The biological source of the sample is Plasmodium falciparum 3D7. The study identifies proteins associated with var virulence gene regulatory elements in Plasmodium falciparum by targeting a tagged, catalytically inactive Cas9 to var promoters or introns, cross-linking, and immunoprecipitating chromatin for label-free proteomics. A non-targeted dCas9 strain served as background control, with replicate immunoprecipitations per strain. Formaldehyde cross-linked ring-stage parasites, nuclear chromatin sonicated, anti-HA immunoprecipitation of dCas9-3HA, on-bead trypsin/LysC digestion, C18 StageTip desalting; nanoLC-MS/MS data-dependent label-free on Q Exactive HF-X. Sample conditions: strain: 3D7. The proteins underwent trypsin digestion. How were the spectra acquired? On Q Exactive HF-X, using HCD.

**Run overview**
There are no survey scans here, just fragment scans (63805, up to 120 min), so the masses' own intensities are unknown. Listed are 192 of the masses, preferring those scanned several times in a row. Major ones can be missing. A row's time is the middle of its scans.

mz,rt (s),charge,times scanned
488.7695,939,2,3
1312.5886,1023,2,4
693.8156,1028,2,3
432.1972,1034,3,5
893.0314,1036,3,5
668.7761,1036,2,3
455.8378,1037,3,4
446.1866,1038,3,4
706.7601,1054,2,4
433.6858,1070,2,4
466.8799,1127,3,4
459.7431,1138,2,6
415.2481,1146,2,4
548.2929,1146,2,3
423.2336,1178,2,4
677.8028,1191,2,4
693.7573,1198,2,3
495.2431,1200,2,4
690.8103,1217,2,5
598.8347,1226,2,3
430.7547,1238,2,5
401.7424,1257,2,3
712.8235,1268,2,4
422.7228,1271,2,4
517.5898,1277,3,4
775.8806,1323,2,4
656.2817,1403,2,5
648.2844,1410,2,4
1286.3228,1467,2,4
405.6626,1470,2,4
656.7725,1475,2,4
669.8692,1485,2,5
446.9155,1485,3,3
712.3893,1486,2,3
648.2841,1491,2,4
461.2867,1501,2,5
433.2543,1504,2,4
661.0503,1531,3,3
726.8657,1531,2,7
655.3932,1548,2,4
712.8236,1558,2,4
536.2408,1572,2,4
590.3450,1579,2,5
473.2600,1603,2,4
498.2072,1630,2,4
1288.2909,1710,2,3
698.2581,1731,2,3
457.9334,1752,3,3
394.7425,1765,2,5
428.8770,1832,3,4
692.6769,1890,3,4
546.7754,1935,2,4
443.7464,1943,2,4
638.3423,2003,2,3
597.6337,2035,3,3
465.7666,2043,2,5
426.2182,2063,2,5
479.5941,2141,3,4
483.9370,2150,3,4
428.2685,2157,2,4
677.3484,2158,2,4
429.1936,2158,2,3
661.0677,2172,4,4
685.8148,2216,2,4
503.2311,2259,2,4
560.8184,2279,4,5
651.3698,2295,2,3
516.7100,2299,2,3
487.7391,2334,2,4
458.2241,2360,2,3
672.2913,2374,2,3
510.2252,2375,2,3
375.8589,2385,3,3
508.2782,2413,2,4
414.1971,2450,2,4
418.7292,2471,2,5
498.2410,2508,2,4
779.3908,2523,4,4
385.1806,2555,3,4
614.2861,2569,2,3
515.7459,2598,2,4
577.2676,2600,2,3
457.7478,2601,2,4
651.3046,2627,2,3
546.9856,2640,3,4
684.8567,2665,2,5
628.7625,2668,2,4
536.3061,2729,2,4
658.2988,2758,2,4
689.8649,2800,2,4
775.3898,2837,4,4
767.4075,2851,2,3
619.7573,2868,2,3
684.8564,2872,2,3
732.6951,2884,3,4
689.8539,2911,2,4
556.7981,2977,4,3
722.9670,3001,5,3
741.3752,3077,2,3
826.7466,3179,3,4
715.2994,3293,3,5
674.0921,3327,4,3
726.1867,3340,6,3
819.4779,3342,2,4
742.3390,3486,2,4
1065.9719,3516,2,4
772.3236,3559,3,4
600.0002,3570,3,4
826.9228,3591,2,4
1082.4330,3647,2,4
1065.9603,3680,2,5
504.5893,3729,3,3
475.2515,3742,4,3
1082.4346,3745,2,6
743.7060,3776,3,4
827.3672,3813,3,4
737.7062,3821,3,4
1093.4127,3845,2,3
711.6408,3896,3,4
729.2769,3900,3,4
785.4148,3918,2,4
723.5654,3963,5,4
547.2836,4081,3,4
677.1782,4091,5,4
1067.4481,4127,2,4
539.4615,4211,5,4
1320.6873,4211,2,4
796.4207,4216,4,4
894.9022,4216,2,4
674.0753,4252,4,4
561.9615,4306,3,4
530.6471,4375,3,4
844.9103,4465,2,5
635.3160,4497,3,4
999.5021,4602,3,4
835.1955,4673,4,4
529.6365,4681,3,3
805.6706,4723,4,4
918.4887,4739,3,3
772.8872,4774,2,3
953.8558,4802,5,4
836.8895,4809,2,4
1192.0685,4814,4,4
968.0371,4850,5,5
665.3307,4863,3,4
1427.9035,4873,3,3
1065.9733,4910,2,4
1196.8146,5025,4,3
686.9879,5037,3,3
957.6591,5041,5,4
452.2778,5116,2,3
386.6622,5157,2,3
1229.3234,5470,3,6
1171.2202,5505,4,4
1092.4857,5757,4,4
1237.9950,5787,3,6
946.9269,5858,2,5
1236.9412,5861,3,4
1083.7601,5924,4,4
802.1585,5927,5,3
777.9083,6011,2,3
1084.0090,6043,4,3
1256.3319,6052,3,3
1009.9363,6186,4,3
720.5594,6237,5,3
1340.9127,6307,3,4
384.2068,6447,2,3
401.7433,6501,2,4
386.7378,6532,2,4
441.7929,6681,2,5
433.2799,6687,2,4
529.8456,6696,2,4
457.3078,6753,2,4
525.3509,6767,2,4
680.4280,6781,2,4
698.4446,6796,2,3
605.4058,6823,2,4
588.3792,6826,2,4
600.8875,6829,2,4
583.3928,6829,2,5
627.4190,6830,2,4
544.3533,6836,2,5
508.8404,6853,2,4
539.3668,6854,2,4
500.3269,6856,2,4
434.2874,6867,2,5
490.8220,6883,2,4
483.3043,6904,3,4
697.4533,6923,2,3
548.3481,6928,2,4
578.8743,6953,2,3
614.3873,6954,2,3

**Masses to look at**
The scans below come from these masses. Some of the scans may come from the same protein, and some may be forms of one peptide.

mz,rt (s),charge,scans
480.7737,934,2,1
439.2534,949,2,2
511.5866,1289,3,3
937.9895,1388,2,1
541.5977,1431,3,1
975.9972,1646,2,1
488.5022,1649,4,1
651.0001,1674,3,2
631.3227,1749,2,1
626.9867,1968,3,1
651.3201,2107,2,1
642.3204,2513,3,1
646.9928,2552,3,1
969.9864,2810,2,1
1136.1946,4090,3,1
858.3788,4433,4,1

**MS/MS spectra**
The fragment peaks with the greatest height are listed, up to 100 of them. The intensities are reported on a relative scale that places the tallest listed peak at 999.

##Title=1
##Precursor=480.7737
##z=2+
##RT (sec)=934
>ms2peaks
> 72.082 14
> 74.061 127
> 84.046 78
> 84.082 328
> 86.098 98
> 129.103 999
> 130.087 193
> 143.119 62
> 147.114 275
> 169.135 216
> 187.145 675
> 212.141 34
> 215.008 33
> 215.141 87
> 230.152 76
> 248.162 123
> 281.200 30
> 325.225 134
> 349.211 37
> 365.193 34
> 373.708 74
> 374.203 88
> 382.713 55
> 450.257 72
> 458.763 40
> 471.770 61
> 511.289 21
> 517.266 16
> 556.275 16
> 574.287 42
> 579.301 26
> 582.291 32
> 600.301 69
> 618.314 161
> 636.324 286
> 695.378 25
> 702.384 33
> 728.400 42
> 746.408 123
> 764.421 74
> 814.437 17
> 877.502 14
Candidate sequences:
#1 TLKGE[-18.0106]TTTK | 40%
#2 T[-18.0106]LKGETTTK | 35%
Source protein: Immunoglobulin G-binding protein G (spg, P06654, Streptococcus sp.), a common contaminant, if the peptide is right
Annotated peaks (best match):
y1-H2O: 129.103
a2: 187.145
imm. K-NH3: 84.082
y1: 147.114
y1-NH3: 130.087
y6: 618.314
b3-H2O: 325.225
a1: 74.061
y7: 746.408
y2: 248.162
imm. L/I: 86.098
b2: 215.141
y2-H2O: 230.152
y7++: 373.708
y4: 450.257
y6-H2O: 600.301
prec-H2O++: 471.770
y7-H2O: 728.400
y3: 349.211
y7-NH3++: 365.193
b7-H2O: 695.378
b5: 511.289
b8: 814.437

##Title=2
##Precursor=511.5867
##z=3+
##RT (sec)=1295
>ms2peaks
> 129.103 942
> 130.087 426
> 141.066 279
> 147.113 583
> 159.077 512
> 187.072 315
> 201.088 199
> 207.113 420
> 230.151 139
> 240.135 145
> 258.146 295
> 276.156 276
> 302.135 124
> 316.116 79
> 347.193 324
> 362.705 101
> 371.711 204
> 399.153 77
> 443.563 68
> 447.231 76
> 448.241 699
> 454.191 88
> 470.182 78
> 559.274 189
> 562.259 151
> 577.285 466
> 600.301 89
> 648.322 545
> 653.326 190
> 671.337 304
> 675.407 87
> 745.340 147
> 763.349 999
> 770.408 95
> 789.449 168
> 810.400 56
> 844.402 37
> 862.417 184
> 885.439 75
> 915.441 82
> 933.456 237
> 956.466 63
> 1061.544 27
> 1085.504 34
Candidate sequences:
#1 GET[-18.0106]TTKAVDAETAEK | 30%
#2 GETT[-18.0106]TKAVDAETAEK | 30%
#3 GETTT[-18.0106]KAVDAETAEK | 30%
Source protein: Immunoglobulin G-binding protein G (spg, P06654, Streptococcus sp.), a common contaminant
Annotated peaks (best match):
y7: 763.349
y1-H2O: 129.103
y4: 448.241
y1: 147.113
y6: 648.322
a2: 159.077
y5: 577.285
y1-NH3: 130.087
y3: 347.193
b2: 187.072
b7: 671.337
y2-H2O: 258.146
y2: 276.156
y9: 933.456
internal-AE: 201.088
b7-H2O: 653.326
y5-H2O: 559.274
y8: 862.417
y7-H2O: 745.340
internal-TK: 230.151
internal-AET: 302.135
b8: 770.408
b6: 600.301
b5-H2O: 454.191
y9-H2O: 915.441
internal-DAE: 316.116
b9: 885.439
b10: 956.466
y8-H2O: 844.402
y10: 1061.544

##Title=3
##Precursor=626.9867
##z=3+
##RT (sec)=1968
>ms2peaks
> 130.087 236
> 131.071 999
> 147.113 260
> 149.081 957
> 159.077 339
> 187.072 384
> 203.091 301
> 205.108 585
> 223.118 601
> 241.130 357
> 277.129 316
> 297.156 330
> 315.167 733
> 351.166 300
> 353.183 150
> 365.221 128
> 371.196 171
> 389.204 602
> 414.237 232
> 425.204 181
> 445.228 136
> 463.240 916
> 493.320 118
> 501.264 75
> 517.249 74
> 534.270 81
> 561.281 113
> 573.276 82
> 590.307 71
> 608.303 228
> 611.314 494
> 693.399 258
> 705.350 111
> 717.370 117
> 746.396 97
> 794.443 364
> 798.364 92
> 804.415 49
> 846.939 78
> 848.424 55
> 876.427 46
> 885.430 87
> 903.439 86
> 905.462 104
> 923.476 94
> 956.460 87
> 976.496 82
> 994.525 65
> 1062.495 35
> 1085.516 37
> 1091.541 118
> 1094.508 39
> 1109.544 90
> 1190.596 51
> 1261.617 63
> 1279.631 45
Candidate sequences: no peptide assigned

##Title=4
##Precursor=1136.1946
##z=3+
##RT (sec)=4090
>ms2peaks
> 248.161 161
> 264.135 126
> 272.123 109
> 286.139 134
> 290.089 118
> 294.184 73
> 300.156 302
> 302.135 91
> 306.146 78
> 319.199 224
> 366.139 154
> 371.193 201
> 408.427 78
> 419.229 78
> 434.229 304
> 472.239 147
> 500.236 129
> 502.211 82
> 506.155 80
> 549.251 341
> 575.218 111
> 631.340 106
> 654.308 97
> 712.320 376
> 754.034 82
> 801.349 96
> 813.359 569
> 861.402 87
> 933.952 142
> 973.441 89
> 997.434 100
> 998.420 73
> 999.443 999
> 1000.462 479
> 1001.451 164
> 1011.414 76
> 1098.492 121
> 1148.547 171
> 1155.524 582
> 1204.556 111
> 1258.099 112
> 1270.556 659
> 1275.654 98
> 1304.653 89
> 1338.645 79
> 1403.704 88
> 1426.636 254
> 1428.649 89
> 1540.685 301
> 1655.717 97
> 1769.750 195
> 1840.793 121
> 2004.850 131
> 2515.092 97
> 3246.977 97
Candidate sequences: not identified

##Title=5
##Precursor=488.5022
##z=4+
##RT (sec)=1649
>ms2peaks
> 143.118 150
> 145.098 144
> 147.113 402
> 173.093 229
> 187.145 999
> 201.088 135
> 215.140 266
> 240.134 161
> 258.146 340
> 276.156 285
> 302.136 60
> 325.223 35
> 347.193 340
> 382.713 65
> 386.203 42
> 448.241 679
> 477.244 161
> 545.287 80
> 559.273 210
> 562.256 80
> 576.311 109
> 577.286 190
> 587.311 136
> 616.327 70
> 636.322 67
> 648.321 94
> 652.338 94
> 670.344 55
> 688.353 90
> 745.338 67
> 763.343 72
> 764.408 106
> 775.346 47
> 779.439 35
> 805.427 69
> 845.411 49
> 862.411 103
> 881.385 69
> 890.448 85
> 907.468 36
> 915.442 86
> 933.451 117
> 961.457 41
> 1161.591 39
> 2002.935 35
Candidate sequences:
#1 TLK[+58.0055]GETTTKAVDAETAEK | 65%
Source protein: Immunoglobulin G-binding protein G (spg, P06654, Streptococcus sp.), a common contaminant, if the peptide is right
Annotated peaks:
a2: 187.145
y4: 448.241
y1: 147.113
y2-H2O: 258.146
y3: 347.193
y2: 276.156
b2: 215.140
internal-TA: 173.093
b16+++: 559.273
y5: 577.286
internal-TA-CO: 145.098
b5: 587.311
internal-AE: 201.088
y9: 933.451
y8: 862.411
b12++: 652.338
y6: 648.321
b6: 688.353
y9-H2O: 915.442
b8: 890.448
b10++: 545.287
y7: 763.343
y7-H2O: 745.338
internal-AET: 302.136
b6-H2O: 670.344
b7-H2O++: 386.203

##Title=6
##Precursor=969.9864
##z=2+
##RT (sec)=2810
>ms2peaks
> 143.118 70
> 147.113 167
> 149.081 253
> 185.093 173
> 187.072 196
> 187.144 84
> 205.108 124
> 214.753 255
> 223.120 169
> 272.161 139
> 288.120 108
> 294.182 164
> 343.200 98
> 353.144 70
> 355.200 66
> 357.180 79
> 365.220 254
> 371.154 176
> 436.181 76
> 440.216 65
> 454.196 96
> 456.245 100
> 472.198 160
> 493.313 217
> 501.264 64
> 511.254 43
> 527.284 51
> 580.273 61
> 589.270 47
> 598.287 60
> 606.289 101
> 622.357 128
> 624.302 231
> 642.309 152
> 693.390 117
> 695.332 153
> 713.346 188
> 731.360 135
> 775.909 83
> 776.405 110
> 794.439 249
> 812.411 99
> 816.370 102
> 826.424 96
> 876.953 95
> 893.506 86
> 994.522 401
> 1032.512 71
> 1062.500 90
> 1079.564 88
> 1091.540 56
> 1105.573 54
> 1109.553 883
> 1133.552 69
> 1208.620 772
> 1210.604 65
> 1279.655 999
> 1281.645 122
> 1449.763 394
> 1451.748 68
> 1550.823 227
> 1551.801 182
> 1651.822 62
Candidate sequences:
#1 GETTTK[+42.0106]AVDAETAEKAFK | 90%
Source protein: Immunoglobulin G-binding protein G (spg, P06654, Streptococcus sp.), a common contaminant
Annotated peaks:
y12: 1279.655
y10: 1109.553
y11: 1208.620
y9: 994.522
y13: 1449.763
y3: 365.220
y7: 794.439
y14: 1550.823
y4: 493.313
b2: 187.072
b7-H2O: 713.346
b4-H2O: 371.154
y1: 147.113
y2: 294.182
b6-H2O: 642.309
internal-TK[+42.0106]: 272.161
b7: 731.360
y5: 622.357
y6: 693.390
y14++ M+1: 776.405
b3: 288.120
internal-K[+42.0106]AVD: 456.245
b8-H2O: 812.411
internal-TK[+42.0106]A: 343.200
y15++: 826.424
y16++: 876.953
y14++: 775.909
internal-AVDA: 357.180
imm. K(ac): 143.118
y10-H2O: 1091.540

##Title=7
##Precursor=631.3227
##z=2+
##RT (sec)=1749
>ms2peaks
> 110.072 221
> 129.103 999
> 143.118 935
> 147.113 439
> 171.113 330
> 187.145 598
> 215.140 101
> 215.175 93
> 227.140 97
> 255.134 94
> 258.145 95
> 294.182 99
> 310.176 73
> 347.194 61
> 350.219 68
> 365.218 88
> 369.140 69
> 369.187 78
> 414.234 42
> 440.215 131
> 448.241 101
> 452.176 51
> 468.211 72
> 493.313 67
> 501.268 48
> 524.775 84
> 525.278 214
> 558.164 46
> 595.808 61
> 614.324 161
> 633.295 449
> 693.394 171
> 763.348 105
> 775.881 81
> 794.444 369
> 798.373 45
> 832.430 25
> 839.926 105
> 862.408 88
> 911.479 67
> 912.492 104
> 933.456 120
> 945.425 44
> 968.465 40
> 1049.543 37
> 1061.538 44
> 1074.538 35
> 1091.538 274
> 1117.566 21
Compared with scan 6, this peptide measures about 677.33 Da lighter. Recurring here: that scan's y1, y2, y3, y4, y6 and y7.
Candidate sequences:
#1 AVD[-18.0106]AETAEKAFK | 55%
#2 AVDAE[-18.0106]TAEKAFK | 35%
Source protein: Immunoglobulin G-binding protein G (spg, P06654, Streptococcus sp.), a common contaminant
Annotated peaks (best match):
y1-H2O: 129.103
a2: 143.118
y1: 147.113
y7: 794.444
b2: 171.113
y10: 1091.538
y6: 693.394
b9-H2O++: 440.215
y2: 294.182
internal-EK: 258.145
y3: 365.218
b5: 468.211
y4: 493.313
y11++: 595.808
b10: 968.465

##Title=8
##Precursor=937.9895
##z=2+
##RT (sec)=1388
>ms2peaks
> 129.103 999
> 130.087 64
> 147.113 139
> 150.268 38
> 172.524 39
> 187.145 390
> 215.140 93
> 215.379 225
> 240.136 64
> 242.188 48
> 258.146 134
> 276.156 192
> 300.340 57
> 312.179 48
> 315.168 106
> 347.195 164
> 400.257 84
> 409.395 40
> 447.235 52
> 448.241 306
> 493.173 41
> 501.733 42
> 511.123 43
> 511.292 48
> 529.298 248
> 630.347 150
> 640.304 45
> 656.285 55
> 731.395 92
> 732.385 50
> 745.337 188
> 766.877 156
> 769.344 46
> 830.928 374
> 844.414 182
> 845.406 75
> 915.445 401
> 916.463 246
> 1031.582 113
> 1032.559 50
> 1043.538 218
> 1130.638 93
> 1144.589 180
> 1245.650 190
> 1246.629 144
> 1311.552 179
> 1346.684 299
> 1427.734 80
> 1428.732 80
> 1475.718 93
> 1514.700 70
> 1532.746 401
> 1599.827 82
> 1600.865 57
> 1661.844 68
Candidate sequences:
#1 TLKGETTTKAVD[-18.0106]AETAEK | 55%
#2 TLKGETTTKAVDAE[-18.0106]TAEK | 35%
Source protein: Immunoglobulin G-binding protein G (spg, P06654, Streptococcus sp.), a common contaminant
Annotated peaks (best match):
y1-H2O: 129.103
y15: 1532.746
y9: 915.445
a2: 187.145
y16++: 830.928
y4: 448.241
y13: 1346.684
b5: 529.298
y10: 1043.538
y2: 276.156
y7: 745.337
y8: 844.414
y11: 1144.589
y3: 347.195
y15++: 766.877
b6: 630.347
y1: 147.113
y2-H2O: 258.146
b10: 1031.582
internal-KGE: 315.168
b2: 215.140
b11: 1130.638
y14: 1475.718
b7: 731.395
b4: 400.257
b16: 1599.827
b14 M+1: 1428.732
b14: 1427.734
y1-NH3: 130.087
b5-H2O: 511.292
internal-LK: 242.188

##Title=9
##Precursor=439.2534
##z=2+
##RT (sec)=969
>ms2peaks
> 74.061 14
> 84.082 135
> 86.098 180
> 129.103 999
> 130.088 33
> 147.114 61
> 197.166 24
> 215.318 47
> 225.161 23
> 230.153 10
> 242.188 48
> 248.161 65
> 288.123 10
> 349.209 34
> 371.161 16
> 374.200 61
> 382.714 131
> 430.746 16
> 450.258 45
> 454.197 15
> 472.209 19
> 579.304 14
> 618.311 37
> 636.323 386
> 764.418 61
Candidate sequences:
#1 LKGETTTK | 99%
Source protein: Immunoglobulin G-binding protein G (spg, P06654, Streptococcus sp.), a common contaminant
Annotated peaks:
y1-H2O: 129.103
y6: 636.323
imm. L/I: 86.098
imm. K-NH3: 84.082
y7++: 382.714
y2: 248.161
y1: 147.114
y7-NH3++: 374.200
y7: 764.418
b2: 242.188
y4: 450.258
y6-H2O: 618.311
y3: 349.209
y1-NH3: 130.088
b2-NH3: 225.161
prec-NH3++: 430.746
y5: 579.304
imm. T: 74.061
y2-H2O: 230.153
internal-GET: 288.123

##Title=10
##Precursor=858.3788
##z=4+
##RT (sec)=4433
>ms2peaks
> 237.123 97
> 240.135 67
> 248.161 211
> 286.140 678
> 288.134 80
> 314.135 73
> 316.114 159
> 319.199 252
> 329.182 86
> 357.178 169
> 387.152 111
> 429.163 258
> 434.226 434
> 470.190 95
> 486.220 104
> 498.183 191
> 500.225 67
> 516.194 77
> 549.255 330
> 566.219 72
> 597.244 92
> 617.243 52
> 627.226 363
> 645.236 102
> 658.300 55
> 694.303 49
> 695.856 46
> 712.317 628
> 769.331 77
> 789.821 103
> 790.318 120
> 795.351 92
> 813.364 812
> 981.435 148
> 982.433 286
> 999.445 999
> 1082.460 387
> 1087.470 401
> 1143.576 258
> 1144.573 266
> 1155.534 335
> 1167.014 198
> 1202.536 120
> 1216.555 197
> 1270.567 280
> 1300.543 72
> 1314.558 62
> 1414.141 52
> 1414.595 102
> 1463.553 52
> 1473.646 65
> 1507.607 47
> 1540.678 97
Candidate sequences:
#1 AVDAETAEKAFKQYANDNGVDGVWTYDDATK with a calcium ion in place of two protons (+37.947 Da) (unlocalised) | 90%
Source protein: Immunoglobulin G-binding protein G (spg, P06654, Streptococcus sp.), a common contaminant
Annotated peaks:
y8: 999.445
y7: 813.364
b3: 286.140
y6: 712.317
y4: 434.226
y29+++: 1087.470
y10: 1155.534
y5: 549.255
y26+++: 982.433
y11: 1270.567
y3: 319.199
y2: 248.161
b22++: 1167.014
b4: 357.178
internal-DAE: 316.114
y8-H2O: 981.435
b5: 486.220
y7-H2O: 795.351
a4: 329.182
internal-WT: 288.134
y8++: 500.225
b7: 658.300
y6-H2O: 694.303

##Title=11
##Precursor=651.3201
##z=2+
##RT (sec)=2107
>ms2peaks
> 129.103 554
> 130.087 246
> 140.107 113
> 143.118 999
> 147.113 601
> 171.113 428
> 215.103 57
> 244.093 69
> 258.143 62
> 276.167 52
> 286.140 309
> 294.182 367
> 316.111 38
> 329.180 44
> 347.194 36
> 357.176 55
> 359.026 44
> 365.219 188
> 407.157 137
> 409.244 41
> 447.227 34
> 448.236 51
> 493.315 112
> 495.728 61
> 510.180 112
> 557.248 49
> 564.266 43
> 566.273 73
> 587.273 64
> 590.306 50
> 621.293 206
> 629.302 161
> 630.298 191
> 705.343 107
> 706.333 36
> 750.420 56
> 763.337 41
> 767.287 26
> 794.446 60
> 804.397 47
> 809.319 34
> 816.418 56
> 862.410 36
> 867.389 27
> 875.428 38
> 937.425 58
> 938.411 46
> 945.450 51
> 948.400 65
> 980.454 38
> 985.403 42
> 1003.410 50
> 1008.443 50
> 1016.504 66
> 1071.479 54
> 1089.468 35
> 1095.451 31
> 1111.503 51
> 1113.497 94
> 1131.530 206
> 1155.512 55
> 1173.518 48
Relative to scan 6, the neutral mass is about 637.33 Da lighter. The peaks in common include scan 6's y1, y2, y3 and y4.
Candidate sequences:
#1 AVDAETAEKAFK with a sodium ion in place of a proton (+21.982 Da) (unlocalised) | 90%
Source protein: Immunoglobulin G-binding protein G (spg, P06654, Streptococcus sp.), a common contaminant
Annotated peaks:
a2: 143.118
y1: 147.113
y1-H2O: 129.103
b2: 171.113
y2: 294.182
b3: 286.140
y1-NH3: 130.087
y10: 1131.530
y3: 365.219
y4: 493.315
y10++: 566.273
y9: 1016.504
b6: 587.273
a3: 258.143
b10-H2O++: 495.728
b9: 937.425
internal-VD: 215.103
y7: 816.418
b4: 357.176
a4: 329.180

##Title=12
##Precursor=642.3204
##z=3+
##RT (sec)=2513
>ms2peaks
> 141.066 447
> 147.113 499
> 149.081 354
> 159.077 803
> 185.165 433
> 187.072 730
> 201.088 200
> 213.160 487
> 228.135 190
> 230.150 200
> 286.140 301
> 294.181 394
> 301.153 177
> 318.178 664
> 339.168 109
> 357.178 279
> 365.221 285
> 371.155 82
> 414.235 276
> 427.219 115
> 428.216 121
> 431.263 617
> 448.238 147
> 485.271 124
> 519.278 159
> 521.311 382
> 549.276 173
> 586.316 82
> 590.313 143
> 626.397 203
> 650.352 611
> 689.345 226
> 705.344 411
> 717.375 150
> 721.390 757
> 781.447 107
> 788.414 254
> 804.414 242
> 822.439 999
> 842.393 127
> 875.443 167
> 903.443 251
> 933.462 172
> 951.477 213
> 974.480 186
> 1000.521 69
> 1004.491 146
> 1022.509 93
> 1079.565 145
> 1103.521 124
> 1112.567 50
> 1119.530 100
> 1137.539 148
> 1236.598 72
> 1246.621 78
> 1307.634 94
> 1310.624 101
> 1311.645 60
Relative to scan 6, the neutral mass is about 14.02 Da lighter. The peaks in common include that scan's b2, y1, y2 and y3.
Candidate sequences:
#1 GETTTKAVDAETAEK[+27.9949]AFK | 90%
Source protein: Immunoglobulin G-binding protein G (spg, P06654, Streptococcus sp.), a common contaminant
Annotated peaks:
y7: 822.439
a2: 159.077
y6: 721.390
b2: 187.072
y5: 650.352
y1: 147.113
y2: 294.181
y4: 521.311
internal-EK[+27.9949]: 286.140
y3: 365.221
internal-AEK[+27.9949]: 357.178
internal-KAVD: 414.235
b8: 788.414
b9: 903.443
b7: 689.345
y8: 951.477
internal-AE: 201.088
internal-TK: 230.150
internal-K[+27.9949]A: 228.135
b10: 974.480
y8-H2O: 933.462
a9: 875.443
y10: 1137.539
b11: 1103.521
internal-AEK[+27.9949]A: 428.216
internal-AEK[+27.9949]-H2O: 339.168
y10-H2O: 1119.530
y12: 1307.634
y9: 1022.509
b4-H2O: 371.155
y11: 1236.598

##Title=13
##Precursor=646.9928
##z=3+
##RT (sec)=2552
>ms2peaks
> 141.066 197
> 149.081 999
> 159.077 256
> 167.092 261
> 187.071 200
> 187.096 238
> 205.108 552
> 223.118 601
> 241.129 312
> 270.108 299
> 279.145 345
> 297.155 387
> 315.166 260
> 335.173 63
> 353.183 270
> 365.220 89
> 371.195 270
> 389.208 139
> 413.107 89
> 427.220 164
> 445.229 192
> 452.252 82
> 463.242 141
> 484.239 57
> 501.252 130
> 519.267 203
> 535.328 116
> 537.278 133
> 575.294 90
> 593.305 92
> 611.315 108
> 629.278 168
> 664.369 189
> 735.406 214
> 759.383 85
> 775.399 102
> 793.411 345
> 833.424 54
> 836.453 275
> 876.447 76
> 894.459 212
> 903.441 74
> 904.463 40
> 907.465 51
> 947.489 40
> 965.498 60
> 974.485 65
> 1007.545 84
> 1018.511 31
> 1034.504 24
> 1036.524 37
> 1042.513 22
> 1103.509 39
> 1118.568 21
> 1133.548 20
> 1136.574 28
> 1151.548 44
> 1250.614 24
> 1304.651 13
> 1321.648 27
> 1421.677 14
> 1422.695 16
Compared with scan 12, this peptide measures about 14.02 Da heavier. Shared peaks include that scan's b2, b9, b10, b11 and y3. Moved by the same mass: scan 12's y4 to 535.328, y5 to 664.369, y6 to 735.406, y7 to 836.453, y8 to 965.498.
Candidate sequences:
#1 GETTTKAVDAETAEK[+42.0106]AFK | 90%
Source protein: Immunoglobulin G-binding protein G (spg, P06654, Streptococcus sp.), a common contaminant
Annotated peaks:
b3-H2O: 270.108
y7: 836.453
internal-AEK[+42.0106]: 371.195
internal-AEK[+42.0106]-H2O: 353.183
a2: 159.077
y6: 735.406
b2: 187.071
y5: 664.369
y4: 535.328
y3: 365.220
b9: 903.441
b10: 974.485
y8: 965.498
y10: 1151.548
y8-H2O: 947.489
b11: 1103.509
y9: 1036.524
y9-H2O: 1018.511
y12: 1321.648
y11: 1250.614
y10-H2O: 1133.548
y12-NH3: 1304.651

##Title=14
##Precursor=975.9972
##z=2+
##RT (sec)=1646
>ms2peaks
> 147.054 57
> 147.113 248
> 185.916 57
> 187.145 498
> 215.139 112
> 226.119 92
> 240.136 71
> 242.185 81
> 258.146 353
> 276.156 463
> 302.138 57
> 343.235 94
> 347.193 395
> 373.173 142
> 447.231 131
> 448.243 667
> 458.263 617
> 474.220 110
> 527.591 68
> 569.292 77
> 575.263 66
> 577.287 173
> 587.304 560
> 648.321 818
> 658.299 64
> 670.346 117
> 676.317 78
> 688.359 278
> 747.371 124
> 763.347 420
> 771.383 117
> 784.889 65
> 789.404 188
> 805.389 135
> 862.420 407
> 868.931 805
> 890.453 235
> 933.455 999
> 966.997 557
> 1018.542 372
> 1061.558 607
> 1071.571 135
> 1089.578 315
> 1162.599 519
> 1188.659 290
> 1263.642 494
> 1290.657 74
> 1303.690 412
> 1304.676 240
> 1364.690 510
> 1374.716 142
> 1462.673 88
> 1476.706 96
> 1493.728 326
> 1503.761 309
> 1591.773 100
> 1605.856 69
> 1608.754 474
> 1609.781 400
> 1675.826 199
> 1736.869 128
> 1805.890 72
Candidate sequences: no confident match

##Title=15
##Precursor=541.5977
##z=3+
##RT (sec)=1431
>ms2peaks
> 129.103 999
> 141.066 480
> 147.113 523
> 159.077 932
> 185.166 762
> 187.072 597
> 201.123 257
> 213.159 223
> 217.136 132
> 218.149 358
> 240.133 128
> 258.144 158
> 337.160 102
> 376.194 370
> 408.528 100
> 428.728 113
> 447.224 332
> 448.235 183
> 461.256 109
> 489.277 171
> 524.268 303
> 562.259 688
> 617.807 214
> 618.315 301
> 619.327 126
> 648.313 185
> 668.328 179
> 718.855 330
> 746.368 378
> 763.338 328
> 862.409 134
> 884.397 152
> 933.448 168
Candidate sequences: unidentified

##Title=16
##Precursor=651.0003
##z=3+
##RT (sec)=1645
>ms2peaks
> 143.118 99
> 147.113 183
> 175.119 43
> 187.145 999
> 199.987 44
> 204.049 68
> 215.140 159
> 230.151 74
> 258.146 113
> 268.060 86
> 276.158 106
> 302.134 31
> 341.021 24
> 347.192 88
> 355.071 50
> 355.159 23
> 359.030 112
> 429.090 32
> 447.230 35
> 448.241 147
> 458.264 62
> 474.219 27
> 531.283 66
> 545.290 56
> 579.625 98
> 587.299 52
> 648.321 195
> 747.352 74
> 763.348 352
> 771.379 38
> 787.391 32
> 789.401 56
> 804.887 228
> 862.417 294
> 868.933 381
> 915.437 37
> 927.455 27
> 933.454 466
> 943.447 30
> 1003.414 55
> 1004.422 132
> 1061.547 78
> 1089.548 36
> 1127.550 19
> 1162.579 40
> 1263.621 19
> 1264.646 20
Candidate sequences:
#1 TLK[+58.0055]GETTTKAVDAETAEK | 50%
Source protein: Immunoglobulin G-binding protein G (spg, P06654, Streptococcus sp.), a common contaminant, if the peptide is right
Annotated peaks:
a2: 187.145
y9: 933.454
y16++: 868.933
y7: 763.348
y8: 862.417
y6: 648.321
y1: 147.113
b2: 215.140
y4: 448.241
y2-H2O: 258.146
y2: 276.158
y16+++: 579.625
y3: 347.192
y10: 1061.547
internal-TK: 230.151
y10++: 531.283
b4: 458.264
b10++: 545.290
b7: 789.401
b5: 587.299
b7-H2O: 771.379
y9-H2O: 915.437
internal-AET: 302.134
internal-K[+58.0055]GET: 474.219

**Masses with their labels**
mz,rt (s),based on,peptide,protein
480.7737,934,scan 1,TLKGE[-18.0106]TTTK (only a guess),"spg of Streptococcus sp., a contaminant, if the peptide is right"
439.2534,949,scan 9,LKGETTTK,"spg of Streptococcus sp., a contaminant"
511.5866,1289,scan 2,GET[-18.0106]TTKAVDAETAEK (site uncertain),"spg of Streptococcus sp., a contaminant"
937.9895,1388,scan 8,TLKGETTTKAVD[-18.0106]AETAEK (site uncertain),"spg of Streptococcus sp., a contaminant"
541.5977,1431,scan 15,unknown,-
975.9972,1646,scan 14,unknown,-
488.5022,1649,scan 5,TLK[+58.0055]GETTTKAVDAETAEK (uncertain),"spg of Streptococcus sp., a contaminant, if the peptide is right"
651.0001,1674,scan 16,TLK[+58.0055]GETTTKAVDAETAEK (uncertain),"spg of Streptococcus sp., a contaminant, if the peptide is right"
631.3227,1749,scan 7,AVD[-18.0106]AETAEKAFK (site uncertain),"spg of Streptococcus sp., a contaminant"
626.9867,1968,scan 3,unknown,-
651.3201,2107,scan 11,"AVDAETAEKAFK plus a sodium ion in place of a proton (+21.982 Da), site not determined","spg of Streptococcus sp., a contaminant"
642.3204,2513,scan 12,GETTTKAVDAETAEK[+27.9949]AFK,"spg of Streptococcus sp., a contaminant"
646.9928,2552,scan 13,GETTTKAVDAETAEK[+42.0106]AFK,"spg of Streptococcus sp., a contaminant"
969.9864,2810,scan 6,GETTTK[+42.0106]AVDAETAEKAFK,"spg of Streptococcus sp., a contaminant"
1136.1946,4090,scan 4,unknown,-
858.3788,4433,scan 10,AVDAETAEKAFKQYANDNGVDGVWTYDDATK with a calcium ion in place of two protons (+37.947 Da); the site is not settled,"spg of Streptococcus sp., a contaminant"

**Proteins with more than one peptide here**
- Scans 2, 6, 7, 8, 9, 10, 11, 12 and 13: 6 peptides of Immunoglobulin G-binding protein G (spg, P06654, Streptococcus sp.), a common contaminant. These scans cover residues 307-346 of its 448 residues. Scans 1, 5 and 16 may belong here too.